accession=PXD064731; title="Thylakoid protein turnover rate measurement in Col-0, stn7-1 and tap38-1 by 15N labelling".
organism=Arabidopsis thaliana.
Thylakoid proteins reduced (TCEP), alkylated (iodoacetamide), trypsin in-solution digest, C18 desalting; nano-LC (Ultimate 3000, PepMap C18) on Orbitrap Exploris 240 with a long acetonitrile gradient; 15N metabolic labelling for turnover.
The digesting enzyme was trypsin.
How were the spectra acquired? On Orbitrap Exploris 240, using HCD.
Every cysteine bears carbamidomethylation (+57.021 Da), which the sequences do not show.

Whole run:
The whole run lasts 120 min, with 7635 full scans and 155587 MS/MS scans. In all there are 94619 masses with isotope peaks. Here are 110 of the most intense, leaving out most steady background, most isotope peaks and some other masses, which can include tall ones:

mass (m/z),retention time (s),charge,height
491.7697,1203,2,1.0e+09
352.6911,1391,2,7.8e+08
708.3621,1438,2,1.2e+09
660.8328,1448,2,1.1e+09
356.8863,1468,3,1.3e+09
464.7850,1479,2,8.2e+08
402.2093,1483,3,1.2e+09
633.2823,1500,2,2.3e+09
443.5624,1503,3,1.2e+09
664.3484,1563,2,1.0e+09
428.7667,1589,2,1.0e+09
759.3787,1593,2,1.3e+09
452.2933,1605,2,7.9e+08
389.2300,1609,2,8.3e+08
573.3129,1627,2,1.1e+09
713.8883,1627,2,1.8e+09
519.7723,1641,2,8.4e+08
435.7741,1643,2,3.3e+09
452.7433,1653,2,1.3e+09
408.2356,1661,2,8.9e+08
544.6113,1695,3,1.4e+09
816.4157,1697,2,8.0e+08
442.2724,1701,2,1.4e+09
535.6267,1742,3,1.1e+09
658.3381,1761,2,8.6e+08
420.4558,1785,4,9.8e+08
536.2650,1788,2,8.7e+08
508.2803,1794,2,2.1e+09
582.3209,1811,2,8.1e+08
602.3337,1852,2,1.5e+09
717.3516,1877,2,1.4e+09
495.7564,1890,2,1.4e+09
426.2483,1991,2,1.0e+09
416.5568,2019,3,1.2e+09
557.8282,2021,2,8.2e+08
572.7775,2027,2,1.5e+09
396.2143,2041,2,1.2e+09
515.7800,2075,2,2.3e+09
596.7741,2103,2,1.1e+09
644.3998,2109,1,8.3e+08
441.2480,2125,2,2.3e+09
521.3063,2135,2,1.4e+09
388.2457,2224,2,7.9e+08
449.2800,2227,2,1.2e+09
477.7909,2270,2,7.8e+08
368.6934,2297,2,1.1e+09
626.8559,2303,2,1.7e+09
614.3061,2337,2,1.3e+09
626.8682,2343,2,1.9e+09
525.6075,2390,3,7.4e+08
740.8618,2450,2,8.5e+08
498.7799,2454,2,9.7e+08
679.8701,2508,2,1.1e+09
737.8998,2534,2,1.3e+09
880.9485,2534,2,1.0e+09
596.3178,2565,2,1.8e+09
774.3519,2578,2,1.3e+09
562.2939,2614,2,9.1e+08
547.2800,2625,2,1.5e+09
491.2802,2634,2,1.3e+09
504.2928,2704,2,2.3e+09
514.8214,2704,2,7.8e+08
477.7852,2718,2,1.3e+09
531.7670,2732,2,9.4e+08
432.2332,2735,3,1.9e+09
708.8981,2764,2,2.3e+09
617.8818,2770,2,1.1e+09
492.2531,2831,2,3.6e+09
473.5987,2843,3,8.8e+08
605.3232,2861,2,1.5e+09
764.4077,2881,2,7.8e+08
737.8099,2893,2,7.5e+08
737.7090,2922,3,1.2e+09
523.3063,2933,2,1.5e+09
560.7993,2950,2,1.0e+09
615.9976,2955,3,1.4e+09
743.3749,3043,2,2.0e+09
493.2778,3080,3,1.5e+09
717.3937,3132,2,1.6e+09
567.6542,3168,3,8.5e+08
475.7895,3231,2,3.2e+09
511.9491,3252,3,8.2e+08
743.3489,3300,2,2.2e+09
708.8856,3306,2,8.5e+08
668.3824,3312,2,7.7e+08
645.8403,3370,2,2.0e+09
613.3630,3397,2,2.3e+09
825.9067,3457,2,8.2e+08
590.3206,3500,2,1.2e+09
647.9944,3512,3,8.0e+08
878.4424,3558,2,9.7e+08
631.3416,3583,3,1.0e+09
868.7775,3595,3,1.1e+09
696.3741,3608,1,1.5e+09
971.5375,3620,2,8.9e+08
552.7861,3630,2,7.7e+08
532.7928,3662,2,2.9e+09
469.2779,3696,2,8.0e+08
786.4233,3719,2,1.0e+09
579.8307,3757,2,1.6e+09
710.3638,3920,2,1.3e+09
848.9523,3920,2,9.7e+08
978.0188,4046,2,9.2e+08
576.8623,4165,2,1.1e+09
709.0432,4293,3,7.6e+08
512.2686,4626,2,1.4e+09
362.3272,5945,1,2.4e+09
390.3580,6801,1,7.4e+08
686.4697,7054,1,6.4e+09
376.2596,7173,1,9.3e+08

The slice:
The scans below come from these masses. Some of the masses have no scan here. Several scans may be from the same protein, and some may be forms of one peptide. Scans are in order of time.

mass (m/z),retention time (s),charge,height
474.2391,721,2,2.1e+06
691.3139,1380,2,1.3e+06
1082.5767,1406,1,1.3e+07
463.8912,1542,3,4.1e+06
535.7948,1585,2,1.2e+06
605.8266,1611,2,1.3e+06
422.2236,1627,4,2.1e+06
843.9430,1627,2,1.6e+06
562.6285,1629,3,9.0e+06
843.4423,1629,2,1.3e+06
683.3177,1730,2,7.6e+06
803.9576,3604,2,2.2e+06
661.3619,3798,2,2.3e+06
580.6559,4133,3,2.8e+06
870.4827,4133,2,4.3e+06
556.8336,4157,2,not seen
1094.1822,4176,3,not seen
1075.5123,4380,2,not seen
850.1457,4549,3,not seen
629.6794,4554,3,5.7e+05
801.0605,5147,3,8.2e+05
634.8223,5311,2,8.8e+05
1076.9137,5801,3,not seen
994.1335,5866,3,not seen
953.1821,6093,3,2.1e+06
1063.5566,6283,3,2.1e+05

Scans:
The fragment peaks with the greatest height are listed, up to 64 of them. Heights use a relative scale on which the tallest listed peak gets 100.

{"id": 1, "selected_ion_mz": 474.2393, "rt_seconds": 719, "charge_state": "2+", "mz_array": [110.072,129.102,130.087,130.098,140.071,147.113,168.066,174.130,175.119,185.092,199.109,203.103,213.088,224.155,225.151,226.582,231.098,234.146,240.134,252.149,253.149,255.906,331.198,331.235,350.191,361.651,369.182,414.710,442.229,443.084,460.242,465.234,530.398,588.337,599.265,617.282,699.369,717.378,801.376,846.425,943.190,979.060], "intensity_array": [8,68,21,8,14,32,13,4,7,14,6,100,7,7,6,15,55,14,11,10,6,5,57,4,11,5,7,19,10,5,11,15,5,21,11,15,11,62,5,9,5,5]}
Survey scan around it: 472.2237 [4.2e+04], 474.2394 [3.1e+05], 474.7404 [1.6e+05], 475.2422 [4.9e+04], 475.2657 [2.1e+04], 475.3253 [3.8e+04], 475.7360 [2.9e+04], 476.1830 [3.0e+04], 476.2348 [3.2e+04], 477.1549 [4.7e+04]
Explained peaks:
147.113  y1
234.146  y2
331.198  y3
460.242  y4
588.337  y5
717.378  y6
846.425  y7
231.098  b2
617.282  b5
801.376  b7
129.102  y1-H2O
130.087  y1-NH3
442.229  y4-H2O
699.369  y6-H2O
350.191  y6-H2O^2
414.710  y7-H2O^2
213.088  b2-H2O
599.265  b5-H2O
203.103  a2
465.234  prec-H2O^2
185.092  internal PS
Peptide call: TEEKEPSK, 99%

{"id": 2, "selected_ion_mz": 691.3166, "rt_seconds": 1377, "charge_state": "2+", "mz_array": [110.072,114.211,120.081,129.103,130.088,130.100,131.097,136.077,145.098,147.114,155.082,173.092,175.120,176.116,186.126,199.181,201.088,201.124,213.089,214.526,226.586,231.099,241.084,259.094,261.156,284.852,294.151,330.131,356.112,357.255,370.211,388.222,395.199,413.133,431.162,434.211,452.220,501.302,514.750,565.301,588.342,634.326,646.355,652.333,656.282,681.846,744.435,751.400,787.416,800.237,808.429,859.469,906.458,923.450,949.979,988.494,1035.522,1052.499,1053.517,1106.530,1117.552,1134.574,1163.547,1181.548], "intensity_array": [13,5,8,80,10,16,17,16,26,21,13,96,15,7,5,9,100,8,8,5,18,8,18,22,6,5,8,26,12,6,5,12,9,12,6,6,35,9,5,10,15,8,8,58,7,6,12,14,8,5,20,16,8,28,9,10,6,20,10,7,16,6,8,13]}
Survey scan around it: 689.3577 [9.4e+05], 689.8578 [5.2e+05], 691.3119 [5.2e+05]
Explained peaks:
147.114  y1
294.151  y2
395.199  y3
452.220  y4
565.301  y5
652.333  y6
751.400  y7
808.429  y8
923.450  y9
1052.499  y10
1181.548  y11
201.088  b2
330.131  b3
129.103  y1-H2O
130.088  y1-NH3
388.222  y4-CH4SO
434.211  y4-H2O
501.302  y5-CH4SO
588.342  y6-CH4SO
634.326  y6-H2O
744.435  y8-CH4SO
988.494  y10-CH4SO
1163.547  y11-H2O
173.092  a2
201.124  internal SL
231.099  internal EE-CO
241.084  internal EE-H2O
259.094  internal EE
Peptide call: AEEEDGVSLGTM[+15.9949]K, 99%

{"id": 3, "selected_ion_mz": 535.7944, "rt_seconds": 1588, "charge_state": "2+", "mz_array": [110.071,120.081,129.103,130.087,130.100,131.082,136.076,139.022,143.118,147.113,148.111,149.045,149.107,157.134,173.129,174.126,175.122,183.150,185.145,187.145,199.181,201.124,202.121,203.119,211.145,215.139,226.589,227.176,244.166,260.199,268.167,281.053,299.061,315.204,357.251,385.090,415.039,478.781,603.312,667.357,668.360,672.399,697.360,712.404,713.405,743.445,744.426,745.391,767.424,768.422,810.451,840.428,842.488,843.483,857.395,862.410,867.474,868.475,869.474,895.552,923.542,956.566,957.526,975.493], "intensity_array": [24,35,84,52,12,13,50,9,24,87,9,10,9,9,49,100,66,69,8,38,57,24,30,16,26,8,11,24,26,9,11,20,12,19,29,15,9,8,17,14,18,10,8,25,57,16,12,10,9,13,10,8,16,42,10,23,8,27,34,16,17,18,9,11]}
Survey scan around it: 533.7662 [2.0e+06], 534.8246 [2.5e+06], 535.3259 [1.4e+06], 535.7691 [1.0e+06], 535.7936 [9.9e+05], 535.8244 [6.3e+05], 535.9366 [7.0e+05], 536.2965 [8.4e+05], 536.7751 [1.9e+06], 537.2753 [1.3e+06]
Explained peaks:
175.122  y1
767.424  b8
143.118  a2
110.071  Imm-H
120.081  Imm-F
Peptide call: GLAFLHGAER, 50%; else GAAGRRSGGGPK, 15%; else anything else, 35%
Different peptides fit this precursor.

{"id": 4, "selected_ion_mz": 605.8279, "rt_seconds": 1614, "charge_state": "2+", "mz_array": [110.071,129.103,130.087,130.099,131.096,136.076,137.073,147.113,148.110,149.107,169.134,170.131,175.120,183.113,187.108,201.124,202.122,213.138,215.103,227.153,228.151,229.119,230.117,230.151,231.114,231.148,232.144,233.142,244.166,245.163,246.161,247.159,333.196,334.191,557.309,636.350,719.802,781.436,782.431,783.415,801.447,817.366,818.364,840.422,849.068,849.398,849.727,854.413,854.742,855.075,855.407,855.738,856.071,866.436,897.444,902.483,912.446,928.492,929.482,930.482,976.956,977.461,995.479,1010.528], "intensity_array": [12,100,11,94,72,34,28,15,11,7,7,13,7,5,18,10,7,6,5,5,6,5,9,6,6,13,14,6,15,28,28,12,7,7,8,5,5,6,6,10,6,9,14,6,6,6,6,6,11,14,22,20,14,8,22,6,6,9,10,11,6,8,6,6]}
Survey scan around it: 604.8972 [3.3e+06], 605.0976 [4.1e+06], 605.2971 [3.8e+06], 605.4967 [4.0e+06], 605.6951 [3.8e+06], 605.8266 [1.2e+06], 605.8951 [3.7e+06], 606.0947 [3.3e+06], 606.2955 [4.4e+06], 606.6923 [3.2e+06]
Explained peaks:
175.120  y1
232.144  y2
557.309  y5
783.415  y7
840.422  y8
897.444  y9
1010.528  y10
201.124  b2
183.113  b2-H2O
Peptide call: VTIGGPEPVEGR, 90%

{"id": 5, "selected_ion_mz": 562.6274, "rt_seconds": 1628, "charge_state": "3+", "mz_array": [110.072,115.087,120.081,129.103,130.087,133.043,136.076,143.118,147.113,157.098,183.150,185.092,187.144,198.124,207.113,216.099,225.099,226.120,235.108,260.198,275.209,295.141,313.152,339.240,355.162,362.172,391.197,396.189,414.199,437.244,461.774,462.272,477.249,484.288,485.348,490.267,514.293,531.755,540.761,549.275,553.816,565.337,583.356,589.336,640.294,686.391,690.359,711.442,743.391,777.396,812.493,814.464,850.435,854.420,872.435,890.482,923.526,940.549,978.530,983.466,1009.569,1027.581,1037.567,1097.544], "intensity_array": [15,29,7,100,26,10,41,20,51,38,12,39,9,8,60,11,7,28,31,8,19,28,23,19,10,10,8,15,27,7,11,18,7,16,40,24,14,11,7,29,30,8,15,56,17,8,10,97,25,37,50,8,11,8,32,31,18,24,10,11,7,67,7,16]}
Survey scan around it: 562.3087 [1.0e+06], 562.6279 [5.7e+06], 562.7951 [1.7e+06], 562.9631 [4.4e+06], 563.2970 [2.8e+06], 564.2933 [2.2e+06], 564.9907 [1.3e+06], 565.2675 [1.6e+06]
Explained peaks:
147.113  y1
260.198  y2
484.288  y4
583.356  y5
743.391  y6
872.435  y7
1097.544  y9
549.275  y9^2
391.197  b3
490.267  b4
589.336  b5
686.391  b6
129.103  y1-H2O
130.087  y1-NH3
854.420  y7-H2O
983.466  y8-NH3
540.761  y9-NH3^2
462.272  a4
355.162  internal PQE
362.172  internal FDV
110.072  Imm-H
120.081  Imm-F
133.043  Imm-C(cam)
Peptide call: KFDVVPQECVSHIK, 99%

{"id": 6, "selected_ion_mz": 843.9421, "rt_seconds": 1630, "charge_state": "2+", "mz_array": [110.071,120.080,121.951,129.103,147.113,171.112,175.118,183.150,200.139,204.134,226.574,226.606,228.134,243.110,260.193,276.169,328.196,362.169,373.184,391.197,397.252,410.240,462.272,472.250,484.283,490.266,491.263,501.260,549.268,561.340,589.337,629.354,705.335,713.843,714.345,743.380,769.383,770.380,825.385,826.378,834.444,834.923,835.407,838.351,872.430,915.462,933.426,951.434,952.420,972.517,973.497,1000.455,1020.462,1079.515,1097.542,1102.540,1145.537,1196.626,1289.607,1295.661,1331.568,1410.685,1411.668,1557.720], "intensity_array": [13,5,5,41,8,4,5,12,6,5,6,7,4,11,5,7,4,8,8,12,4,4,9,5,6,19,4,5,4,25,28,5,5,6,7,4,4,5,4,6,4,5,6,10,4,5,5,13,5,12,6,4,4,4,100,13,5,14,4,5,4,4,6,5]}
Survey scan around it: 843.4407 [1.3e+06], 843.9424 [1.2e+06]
Explained peaks:
147.113  y1
260.193  y2
397.252  y3
484.283  y4
743.380  y6
872.430  y7
1097.542  y9
549.268  y9^2
1196.626  y10
1295.661  y11
1410.685  y12
276.169  b2
391.197  b3
490.266  b4
589.337  b5
472.250  b8^2
1289.607  b11
713.843  b12^2
770.380  b13^2
129.103  y1-H2O
1079.515  y9-H2O
373.184  b3-H2O
705.335  b12-NH3^2
462.272  a4
834.444  prec-H2O^2
834.923  prec-NH3^2
362.169  internal FDV
110.071  Imm-H
120.080  Imm-F
714.345  b12^2 13C
Peptide call: KFDVVPQECVSHIK at M+1, 99%

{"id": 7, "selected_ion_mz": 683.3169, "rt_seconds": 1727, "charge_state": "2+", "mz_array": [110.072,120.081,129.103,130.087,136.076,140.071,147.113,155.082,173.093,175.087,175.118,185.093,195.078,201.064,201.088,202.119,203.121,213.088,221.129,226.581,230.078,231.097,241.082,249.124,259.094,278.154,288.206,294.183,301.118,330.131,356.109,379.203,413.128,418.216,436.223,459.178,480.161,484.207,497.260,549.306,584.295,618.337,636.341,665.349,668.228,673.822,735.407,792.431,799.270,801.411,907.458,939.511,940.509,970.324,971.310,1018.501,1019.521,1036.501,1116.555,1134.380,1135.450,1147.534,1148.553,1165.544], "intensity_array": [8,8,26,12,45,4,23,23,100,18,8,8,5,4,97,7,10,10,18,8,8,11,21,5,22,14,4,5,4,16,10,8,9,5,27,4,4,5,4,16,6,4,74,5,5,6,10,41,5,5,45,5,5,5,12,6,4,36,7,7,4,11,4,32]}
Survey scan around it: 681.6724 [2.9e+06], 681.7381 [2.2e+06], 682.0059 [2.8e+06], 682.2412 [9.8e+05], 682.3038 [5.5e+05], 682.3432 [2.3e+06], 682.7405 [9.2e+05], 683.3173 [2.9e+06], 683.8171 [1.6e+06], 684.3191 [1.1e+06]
Relative to scan 2, the neutral mass is about 16.00 Da lighter. Recurring here: that scan's b2, b3 and y1. Shifted by that mass: scan 2's y2 to 278.154, y3 to 379.203, y4 to 436.223, y5 to 549.306, y6 to 636.341.
Explained peaks:
147.113  y1
278.154  y2
379.203  y3
436.223  y4
549.306  y5
636.341  y6
735.407  y7
792.431  y8
907.458  y9
1036.501  y10
1165.544  y11
201.088  b2
330.131  b3
459.178  b4
129.103  y1-H2O
130.087  y1-NH3
418.216  y4-H2O
1147.534  y11-H2O
173.093  a2
231.097  internal EE-CO
241.082  internal EE-H2O
259.094  internal EE
Peptide call: AEEEDGVSLGTMK, 99%

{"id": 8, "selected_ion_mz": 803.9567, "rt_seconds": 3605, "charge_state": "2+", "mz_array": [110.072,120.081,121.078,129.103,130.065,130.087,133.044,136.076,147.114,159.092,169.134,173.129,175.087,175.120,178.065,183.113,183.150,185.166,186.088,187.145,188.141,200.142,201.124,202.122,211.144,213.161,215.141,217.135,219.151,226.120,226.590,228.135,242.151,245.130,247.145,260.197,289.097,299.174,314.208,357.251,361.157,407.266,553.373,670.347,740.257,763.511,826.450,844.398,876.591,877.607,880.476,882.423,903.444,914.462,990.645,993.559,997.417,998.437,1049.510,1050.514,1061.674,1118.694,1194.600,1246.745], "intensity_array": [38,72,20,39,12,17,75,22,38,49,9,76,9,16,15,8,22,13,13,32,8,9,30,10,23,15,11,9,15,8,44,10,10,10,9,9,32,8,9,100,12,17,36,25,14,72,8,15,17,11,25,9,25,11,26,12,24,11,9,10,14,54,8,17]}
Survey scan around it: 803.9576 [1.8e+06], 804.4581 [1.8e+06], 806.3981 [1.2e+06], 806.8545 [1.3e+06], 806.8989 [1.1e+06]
Explained peaks:
147.114  y1
260.197  y2
357.251  y3
553.373  y5
763.511  y7
876.591  y8
990.645  y9
1061.674  y10
1118.694  y11
1246.745  y12
201.124  b2
361.157  b3
844.398  b8
129.103  y1-H2O
130.087  y1-NH3
183.113  b2-H2O
173.129  a2
299.174  internal ANL
407.266  internal PLPV
133.044  Imm-C(cam)
Peptide call: SLCQGANLPLPVPLK, 99%

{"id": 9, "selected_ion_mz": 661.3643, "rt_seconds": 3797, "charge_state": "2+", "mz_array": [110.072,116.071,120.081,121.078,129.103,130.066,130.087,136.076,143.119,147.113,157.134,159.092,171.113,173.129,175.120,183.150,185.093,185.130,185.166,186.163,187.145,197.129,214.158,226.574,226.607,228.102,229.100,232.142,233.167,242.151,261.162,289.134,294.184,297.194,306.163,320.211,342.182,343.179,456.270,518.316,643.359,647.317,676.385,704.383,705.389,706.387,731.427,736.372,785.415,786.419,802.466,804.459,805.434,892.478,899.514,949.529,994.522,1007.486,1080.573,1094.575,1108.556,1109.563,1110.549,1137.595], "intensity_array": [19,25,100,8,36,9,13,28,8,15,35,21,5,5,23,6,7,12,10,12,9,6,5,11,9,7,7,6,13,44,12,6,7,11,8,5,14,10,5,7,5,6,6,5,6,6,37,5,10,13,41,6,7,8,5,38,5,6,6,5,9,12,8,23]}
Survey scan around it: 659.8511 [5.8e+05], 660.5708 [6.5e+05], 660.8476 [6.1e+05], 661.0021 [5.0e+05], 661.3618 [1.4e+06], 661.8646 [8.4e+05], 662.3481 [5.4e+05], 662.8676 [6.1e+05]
Explained peaks:
175.120  y1
306.163  y2
518.316  y4
731.427  y7
802.466  y8
949.529  y9
1080.573  y10
1137.595  y11
185.130  b2
242.151  b3
289.134  y2-NH3
157.134  a2
214.158  a3
143.119  internal LG-CO
171.113  internal LG
120.081  Imm-F
Peptide call: ALGMFAGGVVLMR, 99%

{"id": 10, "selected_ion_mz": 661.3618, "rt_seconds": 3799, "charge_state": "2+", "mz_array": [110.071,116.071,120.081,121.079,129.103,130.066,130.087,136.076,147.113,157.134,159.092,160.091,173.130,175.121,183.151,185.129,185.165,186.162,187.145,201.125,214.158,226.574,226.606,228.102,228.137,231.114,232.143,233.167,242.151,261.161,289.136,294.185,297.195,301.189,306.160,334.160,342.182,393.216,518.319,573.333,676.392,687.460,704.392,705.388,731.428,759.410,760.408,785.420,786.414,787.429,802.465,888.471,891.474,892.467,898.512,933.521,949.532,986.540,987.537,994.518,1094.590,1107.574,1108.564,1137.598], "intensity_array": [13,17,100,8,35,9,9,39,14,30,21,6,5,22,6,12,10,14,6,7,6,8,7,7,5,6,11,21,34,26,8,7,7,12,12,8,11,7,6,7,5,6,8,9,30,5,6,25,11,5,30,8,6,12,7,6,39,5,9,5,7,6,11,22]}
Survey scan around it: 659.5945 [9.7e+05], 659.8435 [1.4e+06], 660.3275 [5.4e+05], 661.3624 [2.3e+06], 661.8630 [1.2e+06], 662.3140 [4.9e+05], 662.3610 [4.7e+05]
Same precursor as scan 9 and at about the same time. Recurring here: scan 9's b3, y1, y2, y4, y7, y8, y9 and y11.
Explained peaks:
175.121  y1
306.160  y2
518.319  y4
731.428  y7
802.465  y8
949.532  y9
1137.598  y11
185.129  b2
242.151  b3
289.136  y2-NH3
157.134  a2
214.158  a3
120.081  Imm-F
Peptide call: ALGMFAGGVVLMR, 99%

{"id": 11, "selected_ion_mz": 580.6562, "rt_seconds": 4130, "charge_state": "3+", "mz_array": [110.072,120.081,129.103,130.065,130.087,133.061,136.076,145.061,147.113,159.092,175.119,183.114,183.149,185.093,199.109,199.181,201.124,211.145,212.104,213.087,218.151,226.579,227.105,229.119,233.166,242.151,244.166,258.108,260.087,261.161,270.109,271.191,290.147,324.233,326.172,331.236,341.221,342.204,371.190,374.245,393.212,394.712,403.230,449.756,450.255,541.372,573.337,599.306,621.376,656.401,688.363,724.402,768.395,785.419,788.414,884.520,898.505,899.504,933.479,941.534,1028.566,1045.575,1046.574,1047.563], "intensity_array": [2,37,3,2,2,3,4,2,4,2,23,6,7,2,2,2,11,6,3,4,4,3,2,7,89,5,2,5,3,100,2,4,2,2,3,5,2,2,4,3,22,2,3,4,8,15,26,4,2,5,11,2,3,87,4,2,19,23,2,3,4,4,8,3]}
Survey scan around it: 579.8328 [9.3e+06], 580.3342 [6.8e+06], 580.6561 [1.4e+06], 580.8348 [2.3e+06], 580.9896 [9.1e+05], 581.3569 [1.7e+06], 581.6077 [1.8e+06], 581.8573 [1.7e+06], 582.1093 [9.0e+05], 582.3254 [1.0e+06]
Explained peaks:
147.113  y1
218.151  y2
331.236  y3
541.372  y5
271.191  y5^2
656.401  y6
884.520  y8
941.534  y9
1028.566  y10
229.119  b2
342.204  b3
599.306  b5
129.103  y1-H2O
130.087  y1-NH3
201.124  a2
Peptide call: EVLQELSGDLDPIIAK, 90%
Likely co-fragmented peptide: IFLPDGLLDR [z=2] - y1 175.119, b2 261.161, y2 290.147, b3 374.245, y3 403.230, y5 573.337, y6 688.363, y7 785.419, y8 898.505, y9 1045.575

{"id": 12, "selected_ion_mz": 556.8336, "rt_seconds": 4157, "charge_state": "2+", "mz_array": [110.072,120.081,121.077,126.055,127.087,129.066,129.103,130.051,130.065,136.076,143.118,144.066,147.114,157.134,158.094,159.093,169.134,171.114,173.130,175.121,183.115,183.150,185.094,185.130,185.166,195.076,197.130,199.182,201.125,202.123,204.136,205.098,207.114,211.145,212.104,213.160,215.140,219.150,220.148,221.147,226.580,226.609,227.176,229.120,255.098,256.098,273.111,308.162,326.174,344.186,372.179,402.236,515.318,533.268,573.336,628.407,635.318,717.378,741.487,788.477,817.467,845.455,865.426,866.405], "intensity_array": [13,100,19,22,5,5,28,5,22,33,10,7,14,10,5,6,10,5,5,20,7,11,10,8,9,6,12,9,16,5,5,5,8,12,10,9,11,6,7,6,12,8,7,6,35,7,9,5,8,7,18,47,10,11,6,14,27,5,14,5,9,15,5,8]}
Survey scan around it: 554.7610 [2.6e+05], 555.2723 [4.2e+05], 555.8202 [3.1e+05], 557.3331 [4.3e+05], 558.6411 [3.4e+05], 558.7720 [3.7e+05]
Explained peaks:
147.114  y1
402.236  y4
515.318  y5
628.407  y6
741.487  y7
144.066  b1
273.111  b2
372.179  b3
129.103  y1-H2O
255.098  b2-H2O
344.186  a3
Peptide call: [+42.0106]-TEVLLLPGTK, 99%

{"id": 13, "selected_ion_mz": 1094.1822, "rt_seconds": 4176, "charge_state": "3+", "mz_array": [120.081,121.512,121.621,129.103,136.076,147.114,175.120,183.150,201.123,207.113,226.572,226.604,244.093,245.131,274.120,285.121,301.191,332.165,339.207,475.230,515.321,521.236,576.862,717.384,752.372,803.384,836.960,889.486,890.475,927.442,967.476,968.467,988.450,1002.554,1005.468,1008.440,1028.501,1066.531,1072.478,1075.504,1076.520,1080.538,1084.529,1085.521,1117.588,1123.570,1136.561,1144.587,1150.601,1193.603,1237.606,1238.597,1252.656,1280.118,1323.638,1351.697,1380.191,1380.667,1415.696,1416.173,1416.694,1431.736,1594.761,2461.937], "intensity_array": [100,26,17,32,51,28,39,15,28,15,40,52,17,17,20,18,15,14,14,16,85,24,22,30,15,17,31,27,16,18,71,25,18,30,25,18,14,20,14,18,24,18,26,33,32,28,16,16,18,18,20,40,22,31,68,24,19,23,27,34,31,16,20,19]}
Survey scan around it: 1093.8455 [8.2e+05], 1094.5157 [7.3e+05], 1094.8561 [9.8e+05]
Explained peaks:
175.120  y1
515.321  y4
717.384  y6
889.486  y8
1002.554  y9
1117.588  y10
1431.736  y13
1005.468  y19^2
1280.118  y24^2
1323.638  y25^2
1415.696  y27^2
521.236  b6
968.467  y18-NH3^2
274.120  b3-H2O
207.113  a2
120.081  Imm-F
Peptide call: FSGSAAISSSDLFGHGPDDSNIDITASDLINR at M+1, 90%

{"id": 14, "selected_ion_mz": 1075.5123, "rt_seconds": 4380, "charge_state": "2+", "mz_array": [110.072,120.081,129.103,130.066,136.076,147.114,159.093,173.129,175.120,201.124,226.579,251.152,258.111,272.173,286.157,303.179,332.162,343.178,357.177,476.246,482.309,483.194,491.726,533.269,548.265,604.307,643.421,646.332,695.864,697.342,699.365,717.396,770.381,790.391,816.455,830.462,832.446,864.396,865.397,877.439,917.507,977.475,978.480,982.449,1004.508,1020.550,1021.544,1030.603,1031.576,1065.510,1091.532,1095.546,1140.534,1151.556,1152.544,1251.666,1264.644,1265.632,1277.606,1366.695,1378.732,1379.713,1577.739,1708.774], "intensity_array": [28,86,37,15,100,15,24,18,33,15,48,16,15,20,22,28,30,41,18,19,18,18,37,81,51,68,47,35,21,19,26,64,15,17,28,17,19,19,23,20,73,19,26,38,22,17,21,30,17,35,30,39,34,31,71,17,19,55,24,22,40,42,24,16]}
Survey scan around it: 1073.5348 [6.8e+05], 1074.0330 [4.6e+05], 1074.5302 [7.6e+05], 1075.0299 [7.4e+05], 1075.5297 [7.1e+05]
Explained peaks:
175.120  y1
272.173  y2
482.309  y4
699.365  y6
1004.508  y9
1091.532  y10
1277.606  y11
1577.739  y14
1708.774  y15
286.157  b2
343.178  b3
120.081  Imm-F
159.093  Imm-W
Peptide call: VWGVMGDQWSSFAGCPLPR, 99%

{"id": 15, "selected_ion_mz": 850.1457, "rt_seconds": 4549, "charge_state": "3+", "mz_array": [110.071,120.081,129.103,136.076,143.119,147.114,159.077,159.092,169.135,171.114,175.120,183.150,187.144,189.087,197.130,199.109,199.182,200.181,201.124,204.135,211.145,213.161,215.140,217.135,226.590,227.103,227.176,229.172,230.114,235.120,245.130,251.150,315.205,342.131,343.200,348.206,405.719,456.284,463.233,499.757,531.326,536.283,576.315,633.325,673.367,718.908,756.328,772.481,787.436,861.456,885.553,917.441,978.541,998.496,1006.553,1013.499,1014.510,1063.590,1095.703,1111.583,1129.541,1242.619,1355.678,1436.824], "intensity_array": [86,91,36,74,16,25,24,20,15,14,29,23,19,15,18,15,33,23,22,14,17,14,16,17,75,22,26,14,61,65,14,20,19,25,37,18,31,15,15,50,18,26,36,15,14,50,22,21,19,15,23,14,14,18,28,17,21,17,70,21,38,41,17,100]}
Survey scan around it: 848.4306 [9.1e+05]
Explained peaks:
175.120  y1
531.326  y5
772.481  y7
885.553  y8
1095.703  y10
1436.824  y13
718.908  y13^2
1006.553  y18^2
189.087  b2
536.283  b5
633.325  b6
861.456  b8
998.496  b9
499.757  b9^2
1111.583  b10
342.131  internal PED
348.206  internal PHI
463.233  internal PEVH
576.315  internal PEVHI
673.367  internal PHIPEV
110.071  Imm-H
Peptide call: STPHIPEVHIPEDPILQLVSGLR at M+1, 99%

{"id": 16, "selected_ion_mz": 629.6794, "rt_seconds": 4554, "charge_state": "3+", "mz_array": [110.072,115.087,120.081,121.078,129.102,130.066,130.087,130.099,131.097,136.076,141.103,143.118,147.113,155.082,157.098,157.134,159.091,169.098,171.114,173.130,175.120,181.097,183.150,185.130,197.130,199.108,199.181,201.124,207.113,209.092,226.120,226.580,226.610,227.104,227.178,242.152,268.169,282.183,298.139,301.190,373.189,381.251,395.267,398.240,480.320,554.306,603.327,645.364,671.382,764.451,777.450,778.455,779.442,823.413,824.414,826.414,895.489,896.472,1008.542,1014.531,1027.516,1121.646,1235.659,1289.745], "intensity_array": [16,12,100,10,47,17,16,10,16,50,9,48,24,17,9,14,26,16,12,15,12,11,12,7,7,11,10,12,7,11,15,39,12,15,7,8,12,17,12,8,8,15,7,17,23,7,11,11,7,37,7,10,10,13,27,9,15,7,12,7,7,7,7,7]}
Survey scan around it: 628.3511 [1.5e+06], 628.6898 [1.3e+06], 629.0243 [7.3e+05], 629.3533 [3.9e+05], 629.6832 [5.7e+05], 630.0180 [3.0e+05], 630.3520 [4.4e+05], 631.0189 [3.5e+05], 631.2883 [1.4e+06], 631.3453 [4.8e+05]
Explained peaks:
175.120  y1
554.306  y4
764.451  y6
895.489  y7
1121.646  y9
1289.745  y11
645.364  y11^2
201.124  b2
173.130  a2
282.183  internal PAL
395.267  internal PALL
110.072  Imm-H
120.081  Imm-F
136.076  Imm-Y
Peptide call: LSFSYPALLMPLIHER, 45%; else LSFSYPALIMPLIHER, 45%
Leucine and isoleucine cannot be told apart here.

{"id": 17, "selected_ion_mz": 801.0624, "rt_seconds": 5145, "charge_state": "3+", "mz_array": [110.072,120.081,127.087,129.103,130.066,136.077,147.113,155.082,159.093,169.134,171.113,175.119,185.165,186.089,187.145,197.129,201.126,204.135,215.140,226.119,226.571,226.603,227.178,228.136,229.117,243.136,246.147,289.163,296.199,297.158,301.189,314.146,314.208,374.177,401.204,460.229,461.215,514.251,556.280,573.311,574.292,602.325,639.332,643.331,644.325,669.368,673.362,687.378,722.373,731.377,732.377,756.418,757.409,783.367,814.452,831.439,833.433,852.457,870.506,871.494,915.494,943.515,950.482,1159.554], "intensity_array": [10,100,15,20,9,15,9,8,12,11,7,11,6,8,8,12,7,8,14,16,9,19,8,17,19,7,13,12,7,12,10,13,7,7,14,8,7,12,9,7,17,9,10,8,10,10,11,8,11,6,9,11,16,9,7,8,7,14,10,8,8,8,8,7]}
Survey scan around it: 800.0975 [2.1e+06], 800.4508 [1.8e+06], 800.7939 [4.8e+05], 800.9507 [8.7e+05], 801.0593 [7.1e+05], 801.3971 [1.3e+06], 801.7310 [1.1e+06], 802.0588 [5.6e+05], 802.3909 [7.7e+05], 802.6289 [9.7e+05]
Explained peaks:
147.113  y1
204.135  y2
722.373  y6
950.482  y8
514.251  b8^2
129.103  y1-H2O
110.072  Imm-H
120.081  Imm-F
Peptide call: KIQEHFEDFFEDLFEELGK at M+1, 75%; else anything else, 25%

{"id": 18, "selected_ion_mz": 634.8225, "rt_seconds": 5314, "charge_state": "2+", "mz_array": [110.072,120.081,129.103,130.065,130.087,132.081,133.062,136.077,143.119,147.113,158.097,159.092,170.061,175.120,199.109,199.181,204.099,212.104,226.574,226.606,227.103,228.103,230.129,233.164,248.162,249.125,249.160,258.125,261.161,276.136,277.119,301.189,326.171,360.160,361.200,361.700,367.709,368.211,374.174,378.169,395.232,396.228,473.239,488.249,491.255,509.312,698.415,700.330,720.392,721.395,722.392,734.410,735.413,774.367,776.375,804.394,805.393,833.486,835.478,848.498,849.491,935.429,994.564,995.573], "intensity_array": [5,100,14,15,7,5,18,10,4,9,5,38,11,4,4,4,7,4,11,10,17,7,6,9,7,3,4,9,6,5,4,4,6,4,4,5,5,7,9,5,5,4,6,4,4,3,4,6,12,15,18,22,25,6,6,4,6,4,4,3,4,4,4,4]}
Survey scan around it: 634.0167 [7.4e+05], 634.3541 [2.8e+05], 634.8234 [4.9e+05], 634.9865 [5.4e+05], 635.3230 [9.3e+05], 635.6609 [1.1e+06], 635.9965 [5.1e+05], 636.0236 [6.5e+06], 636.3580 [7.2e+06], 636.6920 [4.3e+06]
Explained peaks:
133.062  y1
204.099  y2
277.119  b2
378.169  b3
491.255  b4
360.160  b3-H2O
473.239  b4-H2O
249.125  a2
120.081  Imm-F
159.092  Imm-W
Peptide call: FETLLFQWAN, 55%; else anything else, 45%

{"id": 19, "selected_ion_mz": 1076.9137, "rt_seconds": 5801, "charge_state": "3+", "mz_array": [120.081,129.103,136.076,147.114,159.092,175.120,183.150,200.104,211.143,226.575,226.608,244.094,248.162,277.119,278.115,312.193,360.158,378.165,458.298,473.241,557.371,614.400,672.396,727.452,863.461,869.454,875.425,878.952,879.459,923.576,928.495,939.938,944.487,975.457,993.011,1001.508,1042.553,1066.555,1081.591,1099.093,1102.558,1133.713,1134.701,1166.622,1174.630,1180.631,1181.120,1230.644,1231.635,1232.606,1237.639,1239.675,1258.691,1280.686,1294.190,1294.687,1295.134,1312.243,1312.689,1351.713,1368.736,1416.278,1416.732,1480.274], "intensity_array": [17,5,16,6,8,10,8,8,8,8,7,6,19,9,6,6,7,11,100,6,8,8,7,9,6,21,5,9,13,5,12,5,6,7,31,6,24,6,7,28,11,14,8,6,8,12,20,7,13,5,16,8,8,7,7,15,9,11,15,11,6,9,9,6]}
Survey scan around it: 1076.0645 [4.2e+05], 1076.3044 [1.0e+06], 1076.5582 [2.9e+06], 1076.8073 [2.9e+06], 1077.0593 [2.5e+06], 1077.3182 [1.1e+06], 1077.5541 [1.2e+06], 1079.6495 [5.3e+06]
Explained peaks:
175.120  y1
727.452  y6
923.576  y8
1133.713  y10
1081.591  y20^2
1174.630  y21^2
1368.736  y24^2
277.119  b2
378.165  b3
879.459  b7
672.396  y12-NH3^2
1416.278  y25-H2O^2
360.158  b3-H2O
473.241  b4-H2O
1232.606  b10-H2O
120.081  Imm-F
159.092  Imm-W
Peptide call: FETLLFQWANSLCQGANLPLPVPLKVDR at M+2, 90%

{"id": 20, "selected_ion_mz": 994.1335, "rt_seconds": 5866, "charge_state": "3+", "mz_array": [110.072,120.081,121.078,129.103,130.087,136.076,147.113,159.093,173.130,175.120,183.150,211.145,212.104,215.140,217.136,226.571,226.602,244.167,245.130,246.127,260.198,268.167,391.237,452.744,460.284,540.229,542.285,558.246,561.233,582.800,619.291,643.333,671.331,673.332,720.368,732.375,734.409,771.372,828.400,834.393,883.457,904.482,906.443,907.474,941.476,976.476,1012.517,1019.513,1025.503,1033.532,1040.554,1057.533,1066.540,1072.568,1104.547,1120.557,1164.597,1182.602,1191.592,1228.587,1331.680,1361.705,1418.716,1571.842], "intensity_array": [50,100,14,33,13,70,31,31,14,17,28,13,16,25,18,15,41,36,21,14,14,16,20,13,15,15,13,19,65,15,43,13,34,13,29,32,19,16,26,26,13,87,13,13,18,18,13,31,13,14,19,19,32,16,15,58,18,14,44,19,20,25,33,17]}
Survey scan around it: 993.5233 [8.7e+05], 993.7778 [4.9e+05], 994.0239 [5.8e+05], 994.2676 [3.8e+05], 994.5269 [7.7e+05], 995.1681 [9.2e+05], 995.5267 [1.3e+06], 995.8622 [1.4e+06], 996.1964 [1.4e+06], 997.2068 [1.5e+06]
Explained peaks: no ion series assigned
Peptide call: no reliable match

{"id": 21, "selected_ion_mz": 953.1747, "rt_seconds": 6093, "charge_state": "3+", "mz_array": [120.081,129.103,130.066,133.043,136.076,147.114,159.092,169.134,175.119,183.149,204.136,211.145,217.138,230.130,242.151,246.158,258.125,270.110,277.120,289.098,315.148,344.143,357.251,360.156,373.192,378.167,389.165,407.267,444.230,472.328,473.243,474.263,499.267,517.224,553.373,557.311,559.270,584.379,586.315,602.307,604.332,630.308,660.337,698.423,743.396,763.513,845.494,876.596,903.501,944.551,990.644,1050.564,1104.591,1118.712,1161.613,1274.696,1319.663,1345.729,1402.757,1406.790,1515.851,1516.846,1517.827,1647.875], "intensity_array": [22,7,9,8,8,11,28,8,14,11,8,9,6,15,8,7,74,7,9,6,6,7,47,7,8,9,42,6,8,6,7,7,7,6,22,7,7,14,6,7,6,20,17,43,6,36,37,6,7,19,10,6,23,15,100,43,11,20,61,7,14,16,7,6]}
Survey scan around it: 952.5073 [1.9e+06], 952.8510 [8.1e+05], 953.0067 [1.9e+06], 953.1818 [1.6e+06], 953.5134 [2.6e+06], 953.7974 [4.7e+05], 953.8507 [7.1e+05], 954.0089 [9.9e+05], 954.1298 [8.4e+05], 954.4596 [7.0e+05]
Explained peaks:
147.114  y1
357.251  y3
553.373  y5
763.513  y7
876.596  y8
990.644  y9
1118.712  y11
1406.790  y13
277.120  b2
378.167  b3
604.332  b5
129.103  y1-H2O
360.156  b3-H2O
473.243  b4-H2O
1319.663  b11-H2O
407.267  internal PLPV
120.081  Imm-F
133.043  Imm-C(cam)
159.092  Imm-W
Peptide call: FETLLFQWANSLCQGANLPLPVPLK at M+1, 40%; else FETLLFQWAN[+0.9840]SLCQGANLPLPVPLK, 35%; else FETLLFQ[+0.9840]WANSLCQGANLPLPVPLK, 10%
The 1 Da shift has two readings: isotope or deamidation.

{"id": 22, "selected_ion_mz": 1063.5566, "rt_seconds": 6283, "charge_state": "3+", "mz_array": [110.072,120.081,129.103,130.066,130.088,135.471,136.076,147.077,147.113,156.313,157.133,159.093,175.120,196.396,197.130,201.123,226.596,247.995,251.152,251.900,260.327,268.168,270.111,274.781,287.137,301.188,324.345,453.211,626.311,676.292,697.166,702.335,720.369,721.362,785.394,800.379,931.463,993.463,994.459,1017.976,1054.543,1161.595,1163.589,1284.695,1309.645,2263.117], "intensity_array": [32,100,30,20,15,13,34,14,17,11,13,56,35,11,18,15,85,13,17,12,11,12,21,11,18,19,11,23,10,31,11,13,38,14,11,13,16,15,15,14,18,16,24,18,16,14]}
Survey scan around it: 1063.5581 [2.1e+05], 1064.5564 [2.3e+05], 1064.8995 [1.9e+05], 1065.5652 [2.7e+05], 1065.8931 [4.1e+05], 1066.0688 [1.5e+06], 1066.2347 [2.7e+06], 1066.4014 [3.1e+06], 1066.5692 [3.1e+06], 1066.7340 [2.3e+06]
Explained peaks: no ion series assigned
Peptide call: unknown

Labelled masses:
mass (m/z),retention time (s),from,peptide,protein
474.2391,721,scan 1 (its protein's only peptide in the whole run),TEEKEPSK,"Ribulose bisphosphate carboxylase/oxygenase activase, chloroplastic (A0A178VW63) (rests on one peptide)"
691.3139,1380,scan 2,AEEEDGVSLGTM[+15.9949]K,Uncharacterized protein At2g36145 (Q67XT7)
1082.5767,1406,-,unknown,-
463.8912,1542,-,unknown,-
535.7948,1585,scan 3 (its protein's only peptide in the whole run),GLAFLHGAER (uncertain),"PBL17, if the peptide is right (rests on one peptide)"
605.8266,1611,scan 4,VTIGGPEPVEGR,SET domain-containing protein (A0A654ECW4)
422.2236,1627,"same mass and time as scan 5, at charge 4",KFDVVPQECVSHIK,hypothetical protein (A0A178WEF3)
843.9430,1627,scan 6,KFDVVPQECVSHIK at M+1,hypothetical protein (A0A178WEF3)
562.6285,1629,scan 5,KFDVVPQECVSHIK,hypothetical protein (A0A178WEF3)
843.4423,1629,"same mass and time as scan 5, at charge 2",KFDVVPQECVSHIK,hypothetical protein (A0A178WEF3)
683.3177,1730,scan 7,AEEEDGVSLGTMK,Uncharacterized protein At2g36145 (Q67XT7)
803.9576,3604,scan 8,SLCQGANLPLPVPLK,Uncharacterized protein At2g36145 (Q67XT7)
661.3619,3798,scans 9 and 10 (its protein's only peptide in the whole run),ALGMFAGGVVLMR,TOM5 (rests on one peptide)
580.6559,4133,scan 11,EVLQELSGDLDPIIAK,Uncharacterized protein (A0A178VJL9)
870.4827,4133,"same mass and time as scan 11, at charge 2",EVLQELSGDLDPIIAK,Uncharacterized protein (A0A178VJL9)
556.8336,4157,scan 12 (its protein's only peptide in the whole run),[+42.0106]-TEVLLLPGTK,UGT89A2 (rests on one peptide)
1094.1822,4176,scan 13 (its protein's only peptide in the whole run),FSGSAAISSSDLFGHGPDDSNIDITASDLINR at M+1,AGD9 (rests on one peptide)
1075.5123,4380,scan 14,VWGVMGDQWSSFAGCPLPR,hypothetical protein (A0A178WEF3)
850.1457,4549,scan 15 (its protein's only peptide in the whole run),STPHIPEVHIPEDPILQLVSGLR at M+1,RTNLB4 (rests on one peptide)
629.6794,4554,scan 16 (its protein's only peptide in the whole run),LSFSYPALLMPLIHER (I or L uncertain),MSG15.11 (rests on one peptide)
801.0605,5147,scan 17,KIQEHFEDFFEDLFEELGK at M+1 (uncertain),"U2AF35A, if the peptide is right"
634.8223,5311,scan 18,FETLLFQWAN (uncertain),"Uncharacterized protein At2g36145 (Q67XT7), if the peptide is right"
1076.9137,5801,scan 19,FETLLFQWANSLCQGANLPLPVPLKVDR at M+2,Uncharacterized protein At2g36145 (Q67XT7)
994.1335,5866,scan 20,unknown,-
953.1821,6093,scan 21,FETLLFQWANSLCQGANLPLPVPLK at M+1 (uncertain),Uncharacterized protein At2g36145 (Q67XT7)
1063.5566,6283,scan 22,unknown,-

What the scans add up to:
- Scans 2, 7, 8, 19 and 21: 4 peptides of Uncharacterized protein At2g36145 (At2g36145, Q67XT7). These scans cover residues 65-77 and 87-114 of its 189 residues. Scan 18 may belong here too.
- Scans 5, 6 and 14: 2 peptides of hypothetical protein (AXX17_At1g03340, A0A178WEF3). These scans cover residues 69-82 and 240-258 of its 271 residues.